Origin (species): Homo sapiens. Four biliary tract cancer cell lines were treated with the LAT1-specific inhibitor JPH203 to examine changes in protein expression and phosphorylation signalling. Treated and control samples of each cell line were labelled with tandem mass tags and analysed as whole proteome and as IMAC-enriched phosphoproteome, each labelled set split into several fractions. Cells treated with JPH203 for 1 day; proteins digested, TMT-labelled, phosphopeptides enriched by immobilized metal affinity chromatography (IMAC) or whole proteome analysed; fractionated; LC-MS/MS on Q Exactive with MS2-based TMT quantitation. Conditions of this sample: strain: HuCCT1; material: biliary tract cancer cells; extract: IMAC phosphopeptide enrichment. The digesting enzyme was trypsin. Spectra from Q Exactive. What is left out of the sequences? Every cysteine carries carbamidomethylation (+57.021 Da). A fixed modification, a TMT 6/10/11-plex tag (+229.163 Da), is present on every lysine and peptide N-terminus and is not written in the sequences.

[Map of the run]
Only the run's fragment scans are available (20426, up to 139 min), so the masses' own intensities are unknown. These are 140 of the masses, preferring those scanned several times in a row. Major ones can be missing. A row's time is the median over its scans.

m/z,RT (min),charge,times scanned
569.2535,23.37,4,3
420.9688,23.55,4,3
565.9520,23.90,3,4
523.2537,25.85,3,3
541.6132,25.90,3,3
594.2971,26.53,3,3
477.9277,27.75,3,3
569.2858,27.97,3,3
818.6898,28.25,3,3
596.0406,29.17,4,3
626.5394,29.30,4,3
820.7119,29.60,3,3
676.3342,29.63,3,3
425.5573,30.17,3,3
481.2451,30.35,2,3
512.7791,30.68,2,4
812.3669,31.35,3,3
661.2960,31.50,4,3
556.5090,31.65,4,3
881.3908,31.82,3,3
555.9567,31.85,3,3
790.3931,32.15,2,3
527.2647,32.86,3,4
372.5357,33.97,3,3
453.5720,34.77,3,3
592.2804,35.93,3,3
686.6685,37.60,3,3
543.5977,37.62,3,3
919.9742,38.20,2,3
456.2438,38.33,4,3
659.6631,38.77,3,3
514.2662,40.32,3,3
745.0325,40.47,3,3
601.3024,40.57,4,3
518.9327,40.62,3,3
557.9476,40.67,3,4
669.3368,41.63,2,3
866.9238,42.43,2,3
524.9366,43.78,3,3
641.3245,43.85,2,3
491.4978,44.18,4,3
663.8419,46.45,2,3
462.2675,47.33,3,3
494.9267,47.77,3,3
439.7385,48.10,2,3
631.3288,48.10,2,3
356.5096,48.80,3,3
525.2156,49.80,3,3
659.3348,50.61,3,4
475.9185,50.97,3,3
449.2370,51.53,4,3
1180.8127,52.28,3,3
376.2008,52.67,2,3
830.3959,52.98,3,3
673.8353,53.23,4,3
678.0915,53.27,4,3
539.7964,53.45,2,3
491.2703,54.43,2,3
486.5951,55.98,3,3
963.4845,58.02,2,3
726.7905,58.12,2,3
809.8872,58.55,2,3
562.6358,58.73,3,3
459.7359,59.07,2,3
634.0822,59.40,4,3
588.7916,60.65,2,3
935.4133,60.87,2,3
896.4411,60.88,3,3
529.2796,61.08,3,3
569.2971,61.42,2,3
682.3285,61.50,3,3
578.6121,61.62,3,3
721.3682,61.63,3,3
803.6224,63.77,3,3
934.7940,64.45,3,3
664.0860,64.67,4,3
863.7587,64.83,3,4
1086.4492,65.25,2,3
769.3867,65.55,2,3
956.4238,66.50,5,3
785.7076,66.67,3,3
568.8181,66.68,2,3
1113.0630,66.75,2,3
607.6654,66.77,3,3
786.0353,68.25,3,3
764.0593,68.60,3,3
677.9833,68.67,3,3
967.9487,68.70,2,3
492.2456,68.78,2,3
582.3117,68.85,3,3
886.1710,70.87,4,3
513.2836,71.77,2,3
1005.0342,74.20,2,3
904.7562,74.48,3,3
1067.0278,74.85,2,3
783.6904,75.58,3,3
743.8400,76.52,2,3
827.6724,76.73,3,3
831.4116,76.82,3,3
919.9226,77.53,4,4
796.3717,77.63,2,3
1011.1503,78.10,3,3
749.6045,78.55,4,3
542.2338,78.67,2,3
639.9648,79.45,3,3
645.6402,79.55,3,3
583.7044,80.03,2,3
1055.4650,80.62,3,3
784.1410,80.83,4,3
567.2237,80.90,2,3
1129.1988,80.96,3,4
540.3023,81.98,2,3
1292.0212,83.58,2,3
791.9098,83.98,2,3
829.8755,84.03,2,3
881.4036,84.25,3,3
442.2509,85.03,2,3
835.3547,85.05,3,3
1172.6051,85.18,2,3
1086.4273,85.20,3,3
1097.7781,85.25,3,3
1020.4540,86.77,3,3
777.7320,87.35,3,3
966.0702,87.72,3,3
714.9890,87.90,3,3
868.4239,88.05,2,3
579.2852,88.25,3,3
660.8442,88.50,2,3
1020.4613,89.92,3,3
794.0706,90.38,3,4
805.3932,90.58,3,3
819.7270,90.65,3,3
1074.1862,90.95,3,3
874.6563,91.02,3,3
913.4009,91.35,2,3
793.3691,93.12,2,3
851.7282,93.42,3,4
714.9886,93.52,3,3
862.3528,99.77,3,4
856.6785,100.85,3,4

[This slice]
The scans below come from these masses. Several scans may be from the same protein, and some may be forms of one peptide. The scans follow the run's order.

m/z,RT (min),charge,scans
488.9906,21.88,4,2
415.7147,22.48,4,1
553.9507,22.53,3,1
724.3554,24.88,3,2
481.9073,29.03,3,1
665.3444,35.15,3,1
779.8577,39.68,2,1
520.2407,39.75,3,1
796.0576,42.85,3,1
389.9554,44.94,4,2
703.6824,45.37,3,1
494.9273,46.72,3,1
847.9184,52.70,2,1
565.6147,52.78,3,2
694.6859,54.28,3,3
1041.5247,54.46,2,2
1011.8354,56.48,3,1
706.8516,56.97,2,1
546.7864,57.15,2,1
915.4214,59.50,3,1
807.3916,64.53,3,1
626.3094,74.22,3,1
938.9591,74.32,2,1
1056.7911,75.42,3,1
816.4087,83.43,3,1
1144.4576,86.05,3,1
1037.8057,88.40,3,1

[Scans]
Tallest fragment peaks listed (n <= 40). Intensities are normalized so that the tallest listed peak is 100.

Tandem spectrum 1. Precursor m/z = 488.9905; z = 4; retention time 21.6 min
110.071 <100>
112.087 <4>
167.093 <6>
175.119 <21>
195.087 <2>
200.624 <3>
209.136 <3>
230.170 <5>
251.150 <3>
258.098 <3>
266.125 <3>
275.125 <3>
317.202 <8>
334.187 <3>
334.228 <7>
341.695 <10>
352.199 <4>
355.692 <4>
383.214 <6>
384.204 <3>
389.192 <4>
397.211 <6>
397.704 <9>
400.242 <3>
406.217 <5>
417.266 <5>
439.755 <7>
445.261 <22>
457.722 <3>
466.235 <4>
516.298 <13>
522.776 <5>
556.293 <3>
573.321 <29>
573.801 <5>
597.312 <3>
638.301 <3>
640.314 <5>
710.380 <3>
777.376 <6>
Candidate: SQAGHTLHHQES[+79.9663]RR [99%]
Source protein: Plakophilin-2 (PKP2, Q99959)
Assigned peaks:
110.071  immonium H
573.321  b4
445.261  b2
175.119  y1
516.298  b3
397.704  b6-NH3^2
317.202  b1
397.211  b6-H2O^2
167.093  internal GH-CO
522.776  b8-NH3^2
230.170  cleaved tag
406.217  b6^2
417.266  a2
352.199  internal HTL
466.235  y7-H3PO4^2
112.087  immonium R-NH3
355.692  b5^2
266.125  internal HQ
251.150  internal LH
275.125  internal HH
556.293  b4-NH3
334.187  internal HTL-H2O
710.380  b5
200.624  y3-H3PO4^2
400.242  y3-H3PO4
195.087  internal GH

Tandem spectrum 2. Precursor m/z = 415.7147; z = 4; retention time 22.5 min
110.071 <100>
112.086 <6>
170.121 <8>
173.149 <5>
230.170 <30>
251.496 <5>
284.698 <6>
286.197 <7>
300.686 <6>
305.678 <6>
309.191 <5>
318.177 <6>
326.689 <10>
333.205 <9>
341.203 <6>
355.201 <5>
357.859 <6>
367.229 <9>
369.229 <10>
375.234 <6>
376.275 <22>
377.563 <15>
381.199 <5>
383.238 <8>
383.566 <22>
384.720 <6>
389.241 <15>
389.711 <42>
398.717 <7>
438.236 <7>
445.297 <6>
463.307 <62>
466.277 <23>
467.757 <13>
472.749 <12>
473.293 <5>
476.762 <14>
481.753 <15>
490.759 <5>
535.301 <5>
Candidate: HERGS[+79.9663]PSHSK [90%]; alternatively HERGSPS[+79.9663]HSK [5%]
Too few site-determining ions to place the modification firmly.
Source protein: Mediator of RNA polymerase II transcription subunit 1 (MED1, Q15648)
Assigned peaks, assuming the first:
110.071  immonium H
463.307  y2
389.711  b5-H3PO4^2
230.170  cleaved tag
376.275  y1
481.753  b7-H3PO4^2
326.689  b3^2
367.229  b1
438.236  b6-H3PO4^2
112.086  immonium R-NH3
300.686  y3^2
445.297  y2-H2O
318.177  b3-NH3^2
355.201  b4^2

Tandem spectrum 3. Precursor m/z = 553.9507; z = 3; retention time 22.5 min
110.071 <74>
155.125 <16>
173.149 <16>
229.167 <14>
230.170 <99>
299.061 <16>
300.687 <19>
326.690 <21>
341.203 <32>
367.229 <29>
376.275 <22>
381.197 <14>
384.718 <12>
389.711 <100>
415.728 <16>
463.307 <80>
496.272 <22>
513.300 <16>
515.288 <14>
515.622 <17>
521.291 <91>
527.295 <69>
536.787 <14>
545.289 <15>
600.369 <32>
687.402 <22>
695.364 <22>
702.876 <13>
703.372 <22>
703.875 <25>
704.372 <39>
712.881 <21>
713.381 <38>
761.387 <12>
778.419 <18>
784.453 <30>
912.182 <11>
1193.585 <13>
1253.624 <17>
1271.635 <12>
Same neutral mass as scan 2, in a different charge state and at about the same time. Recurring here: scan 2's b1, b3^2, y1, y2 and y3^2.
Candidate: HERGS[+79.9663]PSHSK [99%]
Source protein: Mediator of RNA polymerase II transcription subunit 1 (MED1, Q15648)
Assigned peaks:
389.711  b5-H3PO4^2
230.170  cleaved tag
521.291  precursor-H3PO4^3
463.307  y2
110.071  immonium H
600.369  y3
784.453  y5
367.229  b1
687.402  y4
496.272  b2
376.275  y1
326.690  b3^2
300.687  y3^2
778.419  b5-H3PO4

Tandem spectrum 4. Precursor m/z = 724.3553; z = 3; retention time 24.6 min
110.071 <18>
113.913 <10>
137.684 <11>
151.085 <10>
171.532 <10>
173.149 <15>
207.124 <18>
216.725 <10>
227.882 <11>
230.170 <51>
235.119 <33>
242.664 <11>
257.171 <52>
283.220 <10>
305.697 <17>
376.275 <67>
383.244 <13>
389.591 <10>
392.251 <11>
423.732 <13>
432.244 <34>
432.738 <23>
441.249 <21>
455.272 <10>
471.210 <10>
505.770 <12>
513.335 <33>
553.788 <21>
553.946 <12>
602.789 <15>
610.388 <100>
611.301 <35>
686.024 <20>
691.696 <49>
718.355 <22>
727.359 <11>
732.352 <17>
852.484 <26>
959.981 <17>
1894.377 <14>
Candidate: RRHS[+79.9663]DENDGGQPHK [90%]
Source protein: Nuclear cap-binding protein subunit 1 (NCBP1, Q09161)
Assigned peaks:
610.388  y3
376.275  y1
257.171  y2^2
230.170  cleaved tag
691.696  precursor-H3PO4^3
611.301  b8-H3PO4^2
432.244  b5-H3PO4^2
235.119  internal PH
513.335  y2
852.484  y6
718.355  precursor-H2O^3
553.788  b7-H3PO4^2
110.071  immonium H
207.124  internal PH-CO
732.352  b11-H3PO4^2
305.697  y3^2

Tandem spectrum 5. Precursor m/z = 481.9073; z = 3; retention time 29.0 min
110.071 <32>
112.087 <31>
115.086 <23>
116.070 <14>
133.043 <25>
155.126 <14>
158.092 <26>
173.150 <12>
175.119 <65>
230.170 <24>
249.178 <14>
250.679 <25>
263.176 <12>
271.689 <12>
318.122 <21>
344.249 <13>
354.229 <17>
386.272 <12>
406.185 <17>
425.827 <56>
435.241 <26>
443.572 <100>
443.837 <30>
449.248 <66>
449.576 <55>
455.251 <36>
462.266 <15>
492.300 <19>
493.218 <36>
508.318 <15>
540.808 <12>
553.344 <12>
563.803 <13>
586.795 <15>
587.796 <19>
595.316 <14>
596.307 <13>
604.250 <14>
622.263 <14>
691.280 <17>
Candidate: RRLS[+79.9663]ESACR [95%]
Source protein: Son of sevenless homolog 1 (SOS1, Q07889)
Assigned peaks:
449.248  precursor-H3PO4^3
175.119  y1
493.218  y4
112.087  immonium R-NH3
158.092  y1-NH3
133.043  immonium C(cam)
230.170  cleaved tag
318.122  y2-NH3
406.185  y3
691.280  y6-H3PO4
622.263  y5
604.250  y5-H2O
386.272  b1
271.689  b2^2
263.176  b2-NH3^2

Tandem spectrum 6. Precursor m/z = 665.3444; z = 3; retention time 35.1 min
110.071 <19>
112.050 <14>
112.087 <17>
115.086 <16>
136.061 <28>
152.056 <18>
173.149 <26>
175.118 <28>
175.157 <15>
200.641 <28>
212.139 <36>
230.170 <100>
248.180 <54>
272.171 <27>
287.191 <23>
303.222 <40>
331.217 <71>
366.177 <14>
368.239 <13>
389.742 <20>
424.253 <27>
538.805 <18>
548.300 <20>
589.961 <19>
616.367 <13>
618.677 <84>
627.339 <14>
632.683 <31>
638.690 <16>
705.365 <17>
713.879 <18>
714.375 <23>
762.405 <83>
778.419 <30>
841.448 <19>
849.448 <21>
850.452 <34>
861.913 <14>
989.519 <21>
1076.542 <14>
Candidate: TPPPRSPNPS[+79.9663]PERPR [45%]; alternatively TPPPRS[+79.9663]PNPSPERPR [45%]
Too few site-determining ions to place the modification firmly.
Source protein: Centrosomal protein of 89 kDa (CEP89, Q96ST8)
Assigned peaks, assuming the first:
230.170  cleaved tag
331.217  b1
303.222  a1
632.683  precursor-H3PO4^3
175.118  y1
272.171  y2
424.253  b6-H2O^2
389.742  b5^2
538.805  b8^2
112.087  immonium R-NH3

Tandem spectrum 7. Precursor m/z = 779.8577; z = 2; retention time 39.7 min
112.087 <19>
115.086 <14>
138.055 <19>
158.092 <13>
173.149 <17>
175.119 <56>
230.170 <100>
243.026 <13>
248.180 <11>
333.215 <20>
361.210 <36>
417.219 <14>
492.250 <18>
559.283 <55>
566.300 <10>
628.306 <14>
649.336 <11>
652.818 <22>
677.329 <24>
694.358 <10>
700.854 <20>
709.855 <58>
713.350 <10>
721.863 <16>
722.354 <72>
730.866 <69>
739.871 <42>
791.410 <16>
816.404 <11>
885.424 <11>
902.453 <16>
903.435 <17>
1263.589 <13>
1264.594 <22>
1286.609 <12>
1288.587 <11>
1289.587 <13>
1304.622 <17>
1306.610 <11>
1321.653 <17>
Candidate: MMGQRS[+79.9663]PASER [98%]
Source protein: Isoform 2 of Synaptopodin (SYNPO, Q8N3V7-2) (or a close relative)
Assigned peaks:
230.170  cleaved tag
730.866  precursor-H3PO4^2
175.119  y1
559.283  y5
361.210  b1
677.329  b4
333.215  a1
112.087  immonium R-NH3
492.250  b2
902.453  b6-H3PO4
417.219  b5^2
628.306  y6-H3PO4
158.092  y1-NH3
1286.609  b10-H3PO4
816.404  b5-NH3
649.336  a4

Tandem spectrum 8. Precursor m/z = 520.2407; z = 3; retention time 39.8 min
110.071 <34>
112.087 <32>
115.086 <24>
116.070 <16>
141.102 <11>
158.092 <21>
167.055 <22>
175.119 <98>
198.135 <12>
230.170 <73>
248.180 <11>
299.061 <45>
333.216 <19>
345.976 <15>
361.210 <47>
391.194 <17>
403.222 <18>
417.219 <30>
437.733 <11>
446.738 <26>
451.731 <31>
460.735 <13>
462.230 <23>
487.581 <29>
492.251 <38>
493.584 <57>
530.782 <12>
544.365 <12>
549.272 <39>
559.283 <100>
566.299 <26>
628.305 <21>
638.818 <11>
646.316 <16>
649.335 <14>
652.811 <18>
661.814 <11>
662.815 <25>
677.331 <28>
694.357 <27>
Same neutral mass as scan 7, in a different charge state and at about the same time. Shared peaks include scan 7's b1, b2, b4, b5^2, y1 and y5.
Candidate: MMGQRS[+79.9663]PASER [99%]
Source protein: Isoform 2 of Synaptopodin (SYNPO, Q8N3V7-2) (or a close relative)
Assigned peaks:
559.283  y5
175.119  y1
230.170  cleaved tag
361.210  b1
549.272  b3
492.251  b2
112.087  immonium R-NH3
451.731  b6-H3PO4^2
417.219  b5^2
487.581  precursor-H3PO4^3
677.331  b4
462.230  y4
628.305  y6-H3PO4
158.092  y1-NH3
333.216  a1
391.194  y3
649.335  a4

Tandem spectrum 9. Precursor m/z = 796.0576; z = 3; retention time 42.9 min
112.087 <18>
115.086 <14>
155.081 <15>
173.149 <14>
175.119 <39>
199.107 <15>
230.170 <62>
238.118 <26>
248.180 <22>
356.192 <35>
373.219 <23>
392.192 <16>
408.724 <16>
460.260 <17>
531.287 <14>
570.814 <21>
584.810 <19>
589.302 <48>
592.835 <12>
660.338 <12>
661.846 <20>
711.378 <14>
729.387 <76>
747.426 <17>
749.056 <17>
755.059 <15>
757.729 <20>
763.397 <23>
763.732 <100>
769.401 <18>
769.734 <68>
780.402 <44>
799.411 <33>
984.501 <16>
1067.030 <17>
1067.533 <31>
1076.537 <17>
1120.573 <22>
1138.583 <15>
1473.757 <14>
Candidate: TEEARPSPAPGPGT[+79.9663]PTGTPTR [98%]
Source protein: TBC1 domain family member 10B (TBC1D10B, Q4KMP7)
Assigned peaks:
729.387  y7
230.170  cleaved tag
589.302  b3
780.402  b14-H3PO4^2
175.119  y1
356.192  y3-NH3
799.411  b5-NH3
373.219  y3
763.397  precursor-H3PO4^3
1120.573  y12-H3PO4
661.846  b11^2
584.810  b9^2
112.087  immonium R-NH3
460.260  b2
408.724  b5^2
199.107  internal PT
155.081  internal PG
531.287  y5
711.378  y7-H2O
660.338  b4

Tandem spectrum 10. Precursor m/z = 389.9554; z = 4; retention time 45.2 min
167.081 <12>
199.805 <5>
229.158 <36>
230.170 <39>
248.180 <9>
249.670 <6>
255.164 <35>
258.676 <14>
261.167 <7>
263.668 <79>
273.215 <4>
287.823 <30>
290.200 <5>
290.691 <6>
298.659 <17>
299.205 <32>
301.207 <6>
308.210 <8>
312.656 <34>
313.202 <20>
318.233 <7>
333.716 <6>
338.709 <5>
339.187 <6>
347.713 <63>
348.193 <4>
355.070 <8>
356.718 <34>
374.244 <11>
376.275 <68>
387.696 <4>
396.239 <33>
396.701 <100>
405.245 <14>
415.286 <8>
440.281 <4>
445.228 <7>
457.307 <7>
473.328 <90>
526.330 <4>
Candidate: ARS[+79.9663]VS[+79.9663]PPPK [99%]
Source protein: Serine/arginine-rich splicing factor 6 (SRSF6, Q13247)
Assigned peaks:
396.701  b5-H3PO4^2
473.328  y2
263.668  b3-H3PO4^2
376.275  y1
230.170  cleaved tag
229.158  b2^2
312.656  b3^2
313.202  b4-H3PO4^2
445.228  b6-H3PO4^2
457.307  b2
301.207  b1
440.281  b2-NH3
273.215  a1
526.330  b3-H3PO4

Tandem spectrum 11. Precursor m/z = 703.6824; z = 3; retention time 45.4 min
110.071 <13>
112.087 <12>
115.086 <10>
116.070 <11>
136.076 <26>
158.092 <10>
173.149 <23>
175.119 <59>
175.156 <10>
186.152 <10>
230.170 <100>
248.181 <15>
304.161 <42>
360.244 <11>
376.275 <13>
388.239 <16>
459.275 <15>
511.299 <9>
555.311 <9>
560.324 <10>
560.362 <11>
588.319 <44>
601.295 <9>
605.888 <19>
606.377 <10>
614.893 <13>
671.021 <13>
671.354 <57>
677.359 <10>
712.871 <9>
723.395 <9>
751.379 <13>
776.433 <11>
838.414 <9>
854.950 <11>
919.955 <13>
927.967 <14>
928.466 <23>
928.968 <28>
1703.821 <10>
Candidate: GTAQ[+0.9840]Y[+79.9663]SSQKSVEER [45%]; alternatively GTAQYSSQKS[+79.9663]VEER picked at isotope +1 [15%]; alternatively GTAQY[+79.9663]SSQKSVEER picked at isotope +1 [10%]; alternatively GTAQYS[+79.9663]SQKSVEER picked at isotope +1 [5%]
Source protein: Plakophilin-2 (PKP2, Q99959), if the peptide is right
Assigned peaks, assuming the first:
230.170  cleaved tag
175.119  y1
588.319  b4
304.161  y2
136.076  immonium Y
388.239  b2
459.275  b3
671.021  precursor-H3PO4^3
112.087  immonium R-NH3
360.244  a2
158.092  y1-NH3
560.324  a4
601.295  y5-H2O

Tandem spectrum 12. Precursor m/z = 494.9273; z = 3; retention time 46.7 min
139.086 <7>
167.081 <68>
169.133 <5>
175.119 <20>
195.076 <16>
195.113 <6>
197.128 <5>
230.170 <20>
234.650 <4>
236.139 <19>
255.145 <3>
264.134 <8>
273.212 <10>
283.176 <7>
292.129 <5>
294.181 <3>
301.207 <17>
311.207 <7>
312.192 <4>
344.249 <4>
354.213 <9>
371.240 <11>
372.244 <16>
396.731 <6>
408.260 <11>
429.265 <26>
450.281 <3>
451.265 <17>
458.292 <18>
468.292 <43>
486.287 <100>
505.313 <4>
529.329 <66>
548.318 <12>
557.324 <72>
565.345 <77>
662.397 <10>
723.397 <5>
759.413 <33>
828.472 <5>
Candidate: AAGGAPS[+79.9663]PPPPVR [99%]
Source protein: TBC1 domain family member 10B (TBC1D10B, Q4KMP7)
Assigned peaks:
486.287  b4
565.345  y5
557.324  b5
529.329  a5
468.292  y4
429.265  b3
175.119  y1
230.170  cleaved tag
458.292  a4
301.207  b1
451.265  y4-NH3
372.244  b2
548.318  y5-NH3
371.240  y3
662.397  y6
273.212  a1
354.213  y3-NH3
283.176  y5^2
195.113  internal PP
197.128  internal PV
169.133  internal PV-CO
828.472  y8-H3PO4
723.397  b7-H3PO4
344.249  a2
234.650  y4^2
294.181  internal PPV
450.281  y4-H2O

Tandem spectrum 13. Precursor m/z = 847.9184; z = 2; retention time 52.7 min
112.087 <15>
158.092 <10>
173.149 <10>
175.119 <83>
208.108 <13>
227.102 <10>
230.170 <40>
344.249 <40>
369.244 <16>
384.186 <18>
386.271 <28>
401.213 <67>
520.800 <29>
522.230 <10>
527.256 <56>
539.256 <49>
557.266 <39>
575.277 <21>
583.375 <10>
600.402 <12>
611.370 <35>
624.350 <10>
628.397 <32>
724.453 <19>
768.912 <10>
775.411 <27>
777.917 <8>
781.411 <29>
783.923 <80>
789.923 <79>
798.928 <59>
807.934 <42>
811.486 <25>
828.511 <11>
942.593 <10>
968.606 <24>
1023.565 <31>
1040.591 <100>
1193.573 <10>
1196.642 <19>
Candidate: RLEISPDSS[+79.9663]PER [95%]
Source protein: Plakophilin-2 (PKP2, Q99959)
Assigned peaks:
1040.591  b7
175.119  y1
401.213  y3
798.928  precursor-H3PO4^2
230.170  cleaved tag
557.266  y5-H3PO4
611.370  b3-NH3
628.397  b3
1023.565  b7-NH3
520.800  b7^2
386.271  b1
811.486  b5-NH3
724.453  b4-NH3
1196.642  b9-H3PO4
384.186  y3-NH3
112.087  immonium R-NH3
600.402  a3
828.511  b5
227.102  internal PE
158.092  y1-NH3

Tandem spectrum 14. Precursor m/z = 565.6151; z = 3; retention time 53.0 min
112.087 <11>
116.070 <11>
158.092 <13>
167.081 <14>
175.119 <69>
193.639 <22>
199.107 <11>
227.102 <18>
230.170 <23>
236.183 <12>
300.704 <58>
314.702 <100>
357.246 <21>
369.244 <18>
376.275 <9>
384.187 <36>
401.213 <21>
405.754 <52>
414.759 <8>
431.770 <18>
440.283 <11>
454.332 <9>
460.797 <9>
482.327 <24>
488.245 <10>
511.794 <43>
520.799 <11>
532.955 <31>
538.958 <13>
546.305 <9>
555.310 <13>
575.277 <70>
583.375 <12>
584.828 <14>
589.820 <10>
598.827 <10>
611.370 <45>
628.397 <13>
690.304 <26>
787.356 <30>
The same neutral mass as scan 13, in a different charge state and at about the same time. A modification may sit on another residue here, which would move the fragments between the two sites. Recurring here: scan 13's b3, y1 and y3.
Candidate: RLEIS[+79.9663]PDSSPER [99%]
Source protein: Plakophilin-2 (PKP2, Q99959)
Assigned peaks:
314.702  b3^2
575.277  y5
175.119  y1
405.754  b5-H3PO4^2
611.370  b3-NH3
511.794  b7-H3PO4^2
384.187  y3-NH3
532.955  precursor-H3PO4^3
787.356  y7
690.304  y6
482.327  b2-NH3
230.170  cleaved tag
193.639  b1^2
401.213  y3
227.102  internal PE
555.310  b8-H3PO4^2
628.397  b3
158.092  y1-NH3
199.107  internal PE-CO
112.087  immonium R-NH3
598.827  b9-H3PO4^2
488.245  y4

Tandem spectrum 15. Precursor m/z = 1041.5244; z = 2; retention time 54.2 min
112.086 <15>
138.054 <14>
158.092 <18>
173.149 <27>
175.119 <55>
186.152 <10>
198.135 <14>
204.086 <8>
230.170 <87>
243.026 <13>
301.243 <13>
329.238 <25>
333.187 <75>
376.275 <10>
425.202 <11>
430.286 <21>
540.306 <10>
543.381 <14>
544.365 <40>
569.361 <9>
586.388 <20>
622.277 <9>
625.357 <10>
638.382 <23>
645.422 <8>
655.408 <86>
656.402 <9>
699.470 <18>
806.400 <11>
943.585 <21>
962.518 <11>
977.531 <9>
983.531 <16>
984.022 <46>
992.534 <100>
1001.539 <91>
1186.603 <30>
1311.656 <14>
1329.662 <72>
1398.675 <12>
Candidate: VTRSPPT[+79.9663]Q[+0.9840]VAISSDSAR [85%]
Source protein: Coiled-coil domain-containing protein 9B (CCDC9B, Q6ZUT6)
Assigned peaks:
992.534  precursor-H3PO4^2
230.170  cleaved tag
655.408  b4-H2O
333.187  y3
175.119  y1
329.238  b1
430.286  b2
586.388  b3
158.092  y1-NH3
112.086  immonium R-NH3
1311.656  y13-H3PO4
301.243  a1
1398.675  y14-H3PO4
806.400  y8
540.306  b8-H3PO4^2
625.357  b10-H3PO4^2
622.277  y6
569.361  b3-NH3

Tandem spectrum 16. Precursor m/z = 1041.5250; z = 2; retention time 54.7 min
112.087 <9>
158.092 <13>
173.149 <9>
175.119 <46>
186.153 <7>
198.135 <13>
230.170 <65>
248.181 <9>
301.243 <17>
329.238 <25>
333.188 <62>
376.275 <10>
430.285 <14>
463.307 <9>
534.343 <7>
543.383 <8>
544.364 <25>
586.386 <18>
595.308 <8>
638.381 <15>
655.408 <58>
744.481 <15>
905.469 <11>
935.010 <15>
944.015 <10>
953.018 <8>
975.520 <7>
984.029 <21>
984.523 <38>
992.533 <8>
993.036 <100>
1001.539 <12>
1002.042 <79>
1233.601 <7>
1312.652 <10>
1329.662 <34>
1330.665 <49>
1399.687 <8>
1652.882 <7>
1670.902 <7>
Candidate: VTRS[+79.9663]PPTQVAISSDSAR picked at isotope +1 [55%]; alternatively VTRSPPT[+79.9663]QVAISSDSAR picked at isotope +1 [15%]; alternatively VTRSPPTQVAISS[+79.9663]DSAR picked at isotope +1 [5%]
Too few site-determining ions to place the modification firmly.
Source protein: Coiled-coil domain-containing protein 9B (CCDC9B, Q6ZUT6), if the peptide is right
Assigned peaks, assuming the first:
230.170  cleaved tag
333.188  y3
655.408  b4-H3PO4
175.119  y1
329.238  b1
586.386  b3
301.243  a1
430.285  b2
158.092  y1-NH3
905.469  y9
112.087  immonium R-NH3

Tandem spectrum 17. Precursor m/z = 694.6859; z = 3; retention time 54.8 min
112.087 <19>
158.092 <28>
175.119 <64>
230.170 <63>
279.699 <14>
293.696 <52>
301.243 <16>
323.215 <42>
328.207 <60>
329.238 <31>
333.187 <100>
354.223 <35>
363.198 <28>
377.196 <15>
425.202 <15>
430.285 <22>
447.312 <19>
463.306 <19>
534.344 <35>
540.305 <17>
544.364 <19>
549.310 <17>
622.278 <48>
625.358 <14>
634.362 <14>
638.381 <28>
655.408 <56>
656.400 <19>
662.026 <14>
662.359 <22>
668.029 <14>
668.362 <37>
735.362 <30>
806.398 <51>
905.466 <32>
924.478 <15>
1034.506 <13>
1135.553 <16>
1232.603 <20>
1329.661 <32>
Candidate: VTRS[+79.9663]PPTQVAISSDSAR picked at isotope +1 [65%]; alternatively VTRSPPT[+79.9663]Q[+0.9840]VAISSDSAR [35%]
Source protein: Coiled-coil domain-containing protein 9B (CCDC9B, Q6ZUT6)
Assigned peaks, assuming the first:
333.187  y3
175.119  y1
230.170  cleaved tag
328.207  b4-H3PO4^2
655.408  b4-H3PO4
293.696  b3^2
806.398  y8
622.278  y6
905.466  y9
329.238  b1
735.362  y7
158.092  y1-NH3
430.285  b2
112.087  immonium R-NH3
301.243  a1
377.196  b4^2

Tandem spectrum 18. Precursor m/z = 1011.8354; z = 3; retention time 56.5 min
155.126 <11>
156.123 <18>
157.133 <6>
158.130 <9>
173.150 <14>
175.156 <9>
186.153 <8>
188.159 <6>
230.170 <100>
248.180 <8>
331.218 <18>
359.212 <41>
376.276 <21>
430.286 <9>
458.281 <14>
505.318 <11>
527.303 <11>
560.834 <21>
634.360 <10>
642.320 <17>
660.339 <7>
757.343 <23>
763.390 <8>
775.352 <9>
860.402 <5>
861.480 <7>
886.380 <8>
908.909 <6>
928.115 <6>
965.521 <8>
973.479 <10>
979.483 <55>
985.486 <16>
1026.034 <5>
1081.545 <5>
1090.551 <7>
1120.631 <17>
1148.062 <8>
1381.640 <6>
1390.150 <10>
Candidate: not identified

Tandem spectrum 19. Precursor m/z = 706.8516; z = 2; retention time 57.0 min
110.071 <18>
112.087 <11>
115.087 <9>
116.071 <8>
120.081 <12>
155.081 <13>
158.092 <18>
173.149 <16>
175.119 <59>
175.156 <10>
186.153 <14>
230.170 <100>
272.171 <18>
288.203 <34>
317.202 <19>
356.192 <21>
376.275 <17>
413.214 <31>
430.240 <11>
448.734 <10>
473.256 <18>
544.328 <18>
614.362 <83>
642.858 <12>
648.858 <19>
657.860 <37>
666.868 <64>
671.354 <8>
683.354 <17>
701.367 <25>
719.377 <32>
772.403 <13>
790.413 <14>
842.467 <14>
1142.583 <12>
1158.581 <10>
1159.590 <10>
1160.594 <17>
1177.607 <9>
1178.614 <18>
Candidate: SSS[+79.9663]LDALGPTR [70%]; alternatively SS[+79.9663]SLDALGPTR [30%]
Too few site-determining ions to place the modification firmly.
Source protein: Uncharacterized protein C1orf198 (C1orf198, Q9H425)
Assigned peaks, assuming the first:
230.170  cleaved tag
614.362  y6
175.119  y1
657.860  precursor-H3PO4^2
413.214  y4-NH3
701.367  b5-H3PO4
356.192  y3-NH3
317.202  b1
158.092  y1-NH3
473.256  b3-H3PO4
842.467  y8
155.081  internal GP
772.403  b6-H3PO4
112.087  immonium R-NH3
430.240  y4

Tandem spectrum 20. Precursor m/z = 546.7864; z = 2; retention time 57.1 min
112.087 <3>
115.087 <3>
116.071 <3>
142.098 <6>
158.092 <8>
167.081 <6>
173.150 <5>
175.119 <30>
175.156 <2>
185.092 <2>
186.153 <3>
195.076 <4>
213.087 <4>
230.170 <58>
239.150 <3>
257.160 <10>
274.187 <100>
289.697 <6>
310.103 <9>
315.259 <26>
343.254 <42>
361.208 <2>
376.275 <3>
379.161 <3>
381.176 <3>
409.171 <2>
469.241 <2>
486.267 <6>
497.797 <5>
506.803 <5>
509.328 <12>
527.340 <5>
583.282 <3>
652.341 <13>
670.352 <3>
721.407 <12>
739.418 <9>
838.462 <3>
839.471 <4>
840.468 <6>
Candidate: LPS[+79.9663]PDVR [99%]
Source protein: Uncharacterized protein C1orf198 (C1orf198, Q9H425)
Assigned peaks:
274.187  y2
230.170  cleaved tag
343.254  b1
175.119  y1
315.259  a1
652.341  y6-H3PO4
509.328  b3-H3PO4
721.407  b5-H3PO4
257.160  y2-NH3
158.092  y1-NH3
486.267  y4
497.797  precursor-H3PO4^2
213.087  internal PD
112.087  immonium R-NH3
185.092  internal PD-CO
469.241  y4-NH3

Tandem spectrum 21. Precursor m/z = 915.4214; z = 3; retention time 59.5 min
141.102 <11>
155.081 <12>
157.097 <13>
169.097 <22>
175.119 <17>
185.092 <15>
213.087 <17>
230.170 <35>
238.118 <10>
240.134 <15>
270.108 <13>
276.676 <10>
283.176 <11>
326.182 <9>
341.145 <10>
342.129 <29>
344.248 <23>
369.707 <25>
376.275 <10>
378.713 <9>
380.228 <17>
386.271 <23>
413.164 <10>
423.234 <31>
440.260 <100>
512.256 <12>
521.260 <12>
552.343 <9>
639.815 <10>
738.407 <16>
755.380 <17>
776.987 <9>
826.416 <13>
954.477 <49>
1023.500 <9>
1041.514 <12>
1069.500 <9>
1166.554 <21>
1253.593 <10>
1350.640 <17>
Candidate: RPS[+79.9663]ADSESPGTPSPDGAAWEPPAR [98%]
Source protein: Rho guanine nucleotide exchange factor 17 (ARHGEF17, Q96PE2)
Assigned peaks:
440.260  y4
954.477  y9
230.170  cleaved tag
423.234  y4-NH3
369.707  b5-H3PO4^2
386.271  b1
169.097  internal PA
1166.554  y11
213.087  internal PD
175.119  y1
1350.640  y13
755.380  y6
738.407  b5-H3PO4
185.092  internal SP
157.097  internal SP-CO
270.108  internal PDG
826.416  y7
1041.514  b8-H3PO4
155.081  internal PG
521.260  b8-H3PO4^2
141.102  internal PA-CO
276.676  b3-H3PO4^2
341.145  internal PDGA
1253.593  y12
1069.500  y10
552.343  b3-H3PO4
326.182  y3-NH3

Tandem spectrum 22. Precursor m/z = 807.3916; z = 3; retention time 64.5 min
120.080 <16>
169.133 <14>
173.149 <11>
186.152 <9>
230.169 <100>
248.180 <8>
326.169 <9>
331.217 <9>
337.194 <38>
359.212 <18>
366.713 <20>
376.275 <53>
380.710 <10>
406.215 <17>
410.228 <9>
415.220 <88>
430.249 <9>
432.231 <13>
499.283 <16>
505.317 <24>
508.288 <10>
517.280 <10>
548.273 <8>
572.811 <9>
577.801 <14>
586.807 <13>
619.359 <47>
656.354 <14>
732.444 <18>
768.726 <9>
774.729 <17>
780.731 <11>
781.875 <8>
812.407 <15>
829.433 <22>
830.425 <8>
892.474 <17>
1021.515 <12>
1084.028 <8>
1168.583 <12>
Candidate: EASRSS[+79.9663]PVEFECINEK [98%]
Source protein: Copine-3 (CPNE3, O75131)
Assigned peaks:
230.169  cleaved tag
415.220  b6-H3PO4^2
376.275  y1
619.359  y3
337.194  b4^2
505.317  y2
829.433  b6-H3PO4
732.444  y4
359.212  b1
774.729  precursor-H3PO4^3
892.474  y5
120.080  immonium F
577.801  b9-H3PO4^2
656.354  b4-NH3
1168.583  y7
1021.515  y6
380.710  b5^2
517.280  b3
331.217  a1
430.249  b2
326.169  internal PVE

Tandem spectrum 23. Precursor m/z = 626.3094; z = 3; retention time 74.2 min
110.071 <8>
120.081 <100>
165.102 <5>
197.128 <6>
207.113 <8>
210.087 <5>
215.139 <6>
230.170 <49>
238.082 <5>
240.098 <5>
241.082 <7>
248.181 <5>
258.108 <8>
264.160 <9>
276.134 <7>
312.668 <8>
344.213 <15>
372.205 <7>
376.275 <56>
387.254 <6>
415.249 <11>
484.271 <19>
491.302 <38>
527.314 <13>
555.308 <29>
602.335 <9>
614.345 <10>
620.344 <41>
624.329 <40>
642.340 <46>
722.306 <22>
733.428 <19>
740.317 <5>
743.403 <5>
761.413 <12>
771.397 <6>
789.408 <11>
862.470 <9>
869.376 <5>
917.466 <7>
Candidate: NAS[+79.9663]ASFQELEDK [99%]
Source protein: DnaJ homolog subfamily C member 2 (DNAJC2, Q99543)
Assigned peaks:
120.081  immonium F
376.275  y1
230.170  cleaved tag
642.340  b5-H3PO4
620.344  y3
491.302  y2
555.308  b4-H3PO4
722.306  b5-H2O
733.428  y4
484.271  b3-H3PO4
344.213  b1
789.408  b6-H3PO4
415.249  b2
602.335  y3-H2O
862.470  y5
258.108  internal QE
276.134  internal FQ
917.466  b7-H3PO4
387.254  a2
740.317  b5
240.098  internal QE-H2O
869.376  b6-H2O

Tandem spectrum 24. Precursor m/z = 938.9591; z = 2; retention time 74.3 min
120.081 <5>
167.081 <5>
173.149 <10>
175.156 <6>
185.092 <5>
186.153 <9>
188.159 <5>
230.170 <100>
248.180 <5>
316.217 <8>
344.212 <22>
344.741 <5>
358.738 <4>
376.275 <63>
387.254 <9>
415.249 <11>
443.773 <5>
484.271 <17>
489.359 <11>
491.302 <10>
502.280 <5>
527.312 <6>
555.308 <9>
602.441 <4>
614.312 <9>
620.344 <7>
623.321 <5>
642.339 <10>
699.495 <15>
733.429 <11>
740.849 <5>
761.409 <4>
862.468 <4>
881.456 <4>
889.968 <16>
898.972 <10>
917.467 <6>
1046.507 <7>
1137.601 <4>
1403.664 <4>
The same neutral mass as scan 23, at another charge and at about the same time. A modification may sit on another residue here, which would move the fragments between the two sites. The peaks in common include that scan's b1, b2, y1, y2, y3, y4 and y5.
Candidate: NASAS[+79.9663]FQELEDK [70%]; alternatively NAS[+79.9663]ASFQELEDK [30%]
Too few site-determining ions to place the modification firmly.
Source protein: DnaJ homolog subfamily C member 2 (DNAJC2, Q99543)
Assigned peaks, assuming the first:
230.170  cleaved tag
376.275  y1
344.212  b1
484.271  b3-H2O
889.968  precursor-H3PO4^2
733.429  y4
415.249  b2
491.302  y2
642.339  b5-H3PO4
387.254  a2
555.308  b4-H2O
316.217  a1
1046.507  b8-H3PO4
620.344  y3
917.467  b7-H3PO4
120.081  immonium F
502.280  b3
1403.664  b11-H3PO4
1137.601  y7
862.468  y5

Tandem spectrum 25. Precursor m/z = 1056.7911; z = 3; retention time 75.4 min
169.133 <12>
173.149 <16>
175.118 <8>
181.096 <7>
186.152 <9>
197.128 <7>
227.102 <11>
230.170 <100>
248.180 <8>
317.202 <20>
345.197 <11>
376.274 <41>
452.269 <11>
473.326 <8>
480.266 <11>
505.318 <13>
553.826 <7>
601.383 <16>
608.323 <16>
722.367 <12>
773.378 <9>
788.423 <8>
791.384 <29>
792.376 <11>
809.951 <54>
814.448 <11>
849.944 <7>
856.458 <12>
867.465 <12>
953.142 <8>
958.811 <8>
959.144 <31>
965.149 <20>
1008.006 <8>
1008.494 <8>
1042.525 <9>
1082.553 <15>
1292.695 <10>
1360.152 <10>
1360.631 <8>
Candidate: SYQNS[+79.9663]PS[+79.9663]S[+79.9663]DDGIRPLPEYSTEK [95%]
Source protein: Mediator of RNA polymerase II transcription subunit 1 (MED1, Q15648)
Assigned peaks:
230.170  cleaved tag
809.951  y12^2
376.274  y1
791.384  b5-H3PO4
317.202  b1
608.323  b3
1082.553  y7
505.318  y2
856.458  y5
867.465  y13^2
722.367  b4
227.102  internal PE
452.269  a2
480.266  b2
1292.695  y9

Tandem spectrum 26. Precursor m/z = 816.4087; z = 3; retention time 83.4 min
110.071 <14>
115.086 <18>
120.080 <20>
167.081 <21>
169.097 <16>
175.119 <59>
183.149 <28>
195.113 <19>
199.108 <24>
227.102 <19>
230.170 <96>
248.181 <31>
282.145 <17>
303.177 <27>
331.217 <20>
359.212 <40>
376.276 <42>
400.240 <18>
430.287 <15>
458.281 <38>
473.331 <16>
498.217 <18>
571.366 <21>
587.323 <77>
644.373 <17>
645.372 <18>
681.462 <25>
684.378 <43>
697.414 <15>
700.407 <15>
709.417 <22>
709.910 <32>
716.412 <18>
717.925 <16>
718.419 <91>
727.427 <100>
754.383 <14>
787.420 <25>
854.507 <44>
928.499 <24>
Candidate: EVEPMLPPSSS[+79.9663]EPILVEQR picked at isotope +1 [35%]; alternatively EVEPMLPPSS[+79.9663]SEPILVEQR picked at isotope +1 [35%]; alternatively EVEPMLPPS[+79.9663]SSEPILVEQR picked at isotope +1 [25%]
Too few site-determining ions to place the modification firmly.
Source protein: Rho guanine nucleotide exchange factor 17 (ARHGEF17, Q96PE2)
Assigned peaks, assuming the first:
230.170  cleaved tag
587.323  b3
175.119  y1
854.507  y7
684.378  b4
359.212  b1
458.281  b2
303.177  y2
928.499  b6
331.217  a1
645.372  y5 M+1
644.373  y5
282.145  internal PPS
430.287  a2

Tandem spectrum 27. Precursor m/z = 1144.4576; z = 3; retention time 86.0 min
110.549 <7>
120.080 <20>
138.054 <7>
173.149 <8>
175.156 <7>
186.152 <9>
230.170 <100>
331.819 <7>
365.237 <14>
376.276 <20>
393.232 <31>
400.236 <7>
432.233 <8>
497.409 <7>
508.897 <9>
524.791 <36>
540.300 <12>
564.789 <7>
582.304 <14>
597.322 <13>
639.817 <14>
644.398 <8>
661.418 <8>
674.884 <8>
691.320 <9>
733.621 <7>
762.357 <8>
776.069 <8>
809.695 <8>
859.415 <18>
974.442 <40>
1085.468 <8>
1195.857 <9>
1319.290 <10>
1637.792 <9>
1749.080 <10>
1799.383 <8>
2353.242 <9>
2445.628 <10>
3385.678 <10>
Candidate: YFGFDDLS[+79.9663]ES[+79.9663]EDDEDDDCQVERK [90%]
Source protein: Wings apart-like protein homolog (WAPL, Q7Z5K2)
Assigned peaks:
230.170  cleaved tag
974.442  b6
524.791  y6^2
393.232  b1
376.276  y1
120.080  immonium F
859.415  b5
365.237  a1
639.817  y8^2
582.304  y7^2
597.322  b3
540.300  b2
661.418  y3

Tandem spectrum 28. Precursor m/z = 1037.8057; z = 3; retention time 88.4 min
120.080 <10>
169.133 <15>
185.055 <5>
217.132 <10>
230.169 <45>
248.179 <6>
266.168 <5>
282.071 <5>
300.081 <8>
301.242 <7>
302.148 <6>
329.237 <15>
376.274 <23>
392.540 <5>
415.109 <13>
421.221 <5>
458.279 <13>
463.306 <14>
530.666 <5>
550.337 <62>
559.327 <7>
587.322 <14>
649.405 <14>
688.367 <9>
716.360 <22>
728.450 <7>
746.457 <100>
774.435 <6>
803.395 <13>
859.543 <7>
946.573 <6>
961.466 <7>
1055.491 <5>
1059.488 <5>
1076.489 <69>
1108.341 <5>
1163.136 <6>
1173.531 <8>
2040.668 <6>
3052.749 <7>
Candidate: VEEESTGDPFGFDS[+79.9663]DDESLPVSSK [95%]
Source protein: Wings apart-like protein homolog (WAPL, Q7Z5K2)
Assigned peaks:
746.457  y5
1076.489  b8
550.337  y3
230.169  cleaved tag
376.274  y1
716.360  b4
329.237  b1
649.405  y4
463.306  y2
587.322  b3
803.395  b5
458.279  b2
120.080  immonium F
688.367  a4
301.242  a1
559.327  a3
961.466  b7
728.450  y5-H2O
859.543  y6
946.573  y7
302.148  internal PFG
1055.491  y18-H3PO4^2

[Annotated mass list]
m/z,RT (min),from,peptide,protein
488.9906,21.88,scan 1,SQAGHTLHHQES[+79.9663]RR,PKP2
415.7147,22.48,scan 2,HERGS[+79.9663]PSHSK (site uncertain),MED1
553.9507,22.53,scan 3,HERGS[+79.9663]PSHSK,MED1
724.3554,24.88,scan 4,RRHS[+79.9663]DENDGGQPHK,NCBP1
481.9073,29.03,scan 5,RRLS[+79.9663]ESACR,SOS1
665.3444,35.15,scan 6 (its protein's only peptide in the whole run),TPPPRSPNPS[+79.9663]PERPR (site uncertain),CEP89 (rests on one peptide)
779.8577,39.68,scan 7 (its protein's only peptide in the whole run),MMGQRS[+79.9663]PASER,SYNPO (or a close relative) (rests on one peptide)
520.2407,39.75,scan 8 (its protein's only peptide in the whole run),MMGQRS[+79.9663]PASER,SYNPO (or a close relative) (rests on one peptide)
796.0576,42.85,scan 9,TEEARPSPAPGPGT[+79.9663]PTGTPTR,TBC1D10B
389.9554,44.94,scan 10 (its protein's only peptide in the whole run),ARS[+79.9663]VS[+79.9663]PPPK,SRSF6 (rests on one peptide)
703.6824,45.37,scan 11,GTAQ[+0.9840]Y[+79.9663]SSQKSVEER (only a guess),"PKP2, if the peptide is right"
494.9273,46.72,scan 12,AAGGAPS[+79.9663]PPPPVR,TBC1D10B
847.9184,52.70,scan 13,RLEISPDSS[+79.9663]PER,PKP2
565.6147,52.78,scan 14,RLEIS[+79.9663]PDSSPER,PKP2
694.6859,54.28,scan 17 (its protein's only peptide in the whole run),VTRS[+79.9663]PPTQVAISSDSAR picked at isotope +1 (modification uncertain),CCDC9B (rests on one peptide)
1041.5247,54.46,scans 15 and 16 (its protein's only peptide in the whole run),VTRSPPT[+79.9663]Q[+0.9840]VAISSDSAR,CCDC9B (rests on one peptide)
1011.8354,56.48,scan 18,no label,-
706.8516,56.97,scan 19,SSS[+79.9663]LDALGPTR (site uncertain),C1orf198
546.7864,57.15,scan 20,LPS[+79.9663]PDVR,C1orf198
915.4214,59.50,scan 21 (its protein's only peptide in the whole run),RPS[+79.9663]ADSESPGTPSPDGAAWEPPAR,ARHGEF17 (rests on one peptide)
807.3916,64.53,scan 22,EASRSS[+79.9663]PVEFECINEK,CPNE3
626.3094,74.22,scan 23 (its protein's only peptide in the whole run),NAS[+79.9663]ASFQELEDK,DNAJC2 (rests on one peptide)
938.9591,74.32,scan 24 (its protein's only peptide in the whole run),NASAS[+79.9663]FQELEDK (site uncertain),DNAJC2 (rests on one peptide)
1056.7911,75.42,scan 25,SYQNS[+79.9663]PS[+79.9663]S[+79.9663]DDGIRPLPEYSTEK,MED1
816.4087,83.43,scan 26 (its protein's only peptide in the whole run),EVEPMLPPSSS[+79.9663]EPILVEQR picked at isotope +1 (site uncertain),ARHGEF17 (rests on one peptide)
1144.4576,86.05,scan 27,YFGFDDLS[+79.9663]ES[+79.9663]EDDEDDDCQVERK,WAPL
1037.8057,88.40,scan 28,VEEESTGDPFGFDS[+79.9663]DDESLPVSSK,WAPL

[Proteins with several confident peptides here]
- Scans 1, 13 and 14: 2 peptides of Plakophilin-2 (PKP2, Q99959). These scans cover residues 147-158 and 172-185 of its 881 residues. Scan 11 may belong here too.
- Scans 2, 3 and 25: 2 peptides of Mediator of RNA polymerase II transcription subunit 1 (MED1, Q15648). These scans cover residues 1443-1452 and 1475-1496 of its 1581 residues.
- Scans 9 and 12: 2 peptides of TBC1 domain family member 10B (TBC1D10B, Q4KMP7). These scans cover residues 135-155 and 672-684 of its 808 residues.
- Scans 19 and 20: 2 peptides of Uncharacterized protein C1orf198 (C1orf198, Q9H425). These scans cover residues 173-183 and 287-293 of its 327 residues.
- Scans 21 and 26: 2 peptides of Rho guanine nucleotide exchange factor 17 (ARHGEF17, Q96PE2). These scans cover residues 140-163 and 852-870 of its 2063 residues.
- Scans 27 and 28: 2 peptides of Wings apart-like protein homolog (WAPL, Q7Z5K2). These scans cover residues 64-87 and 452-474 of its 1190 residues.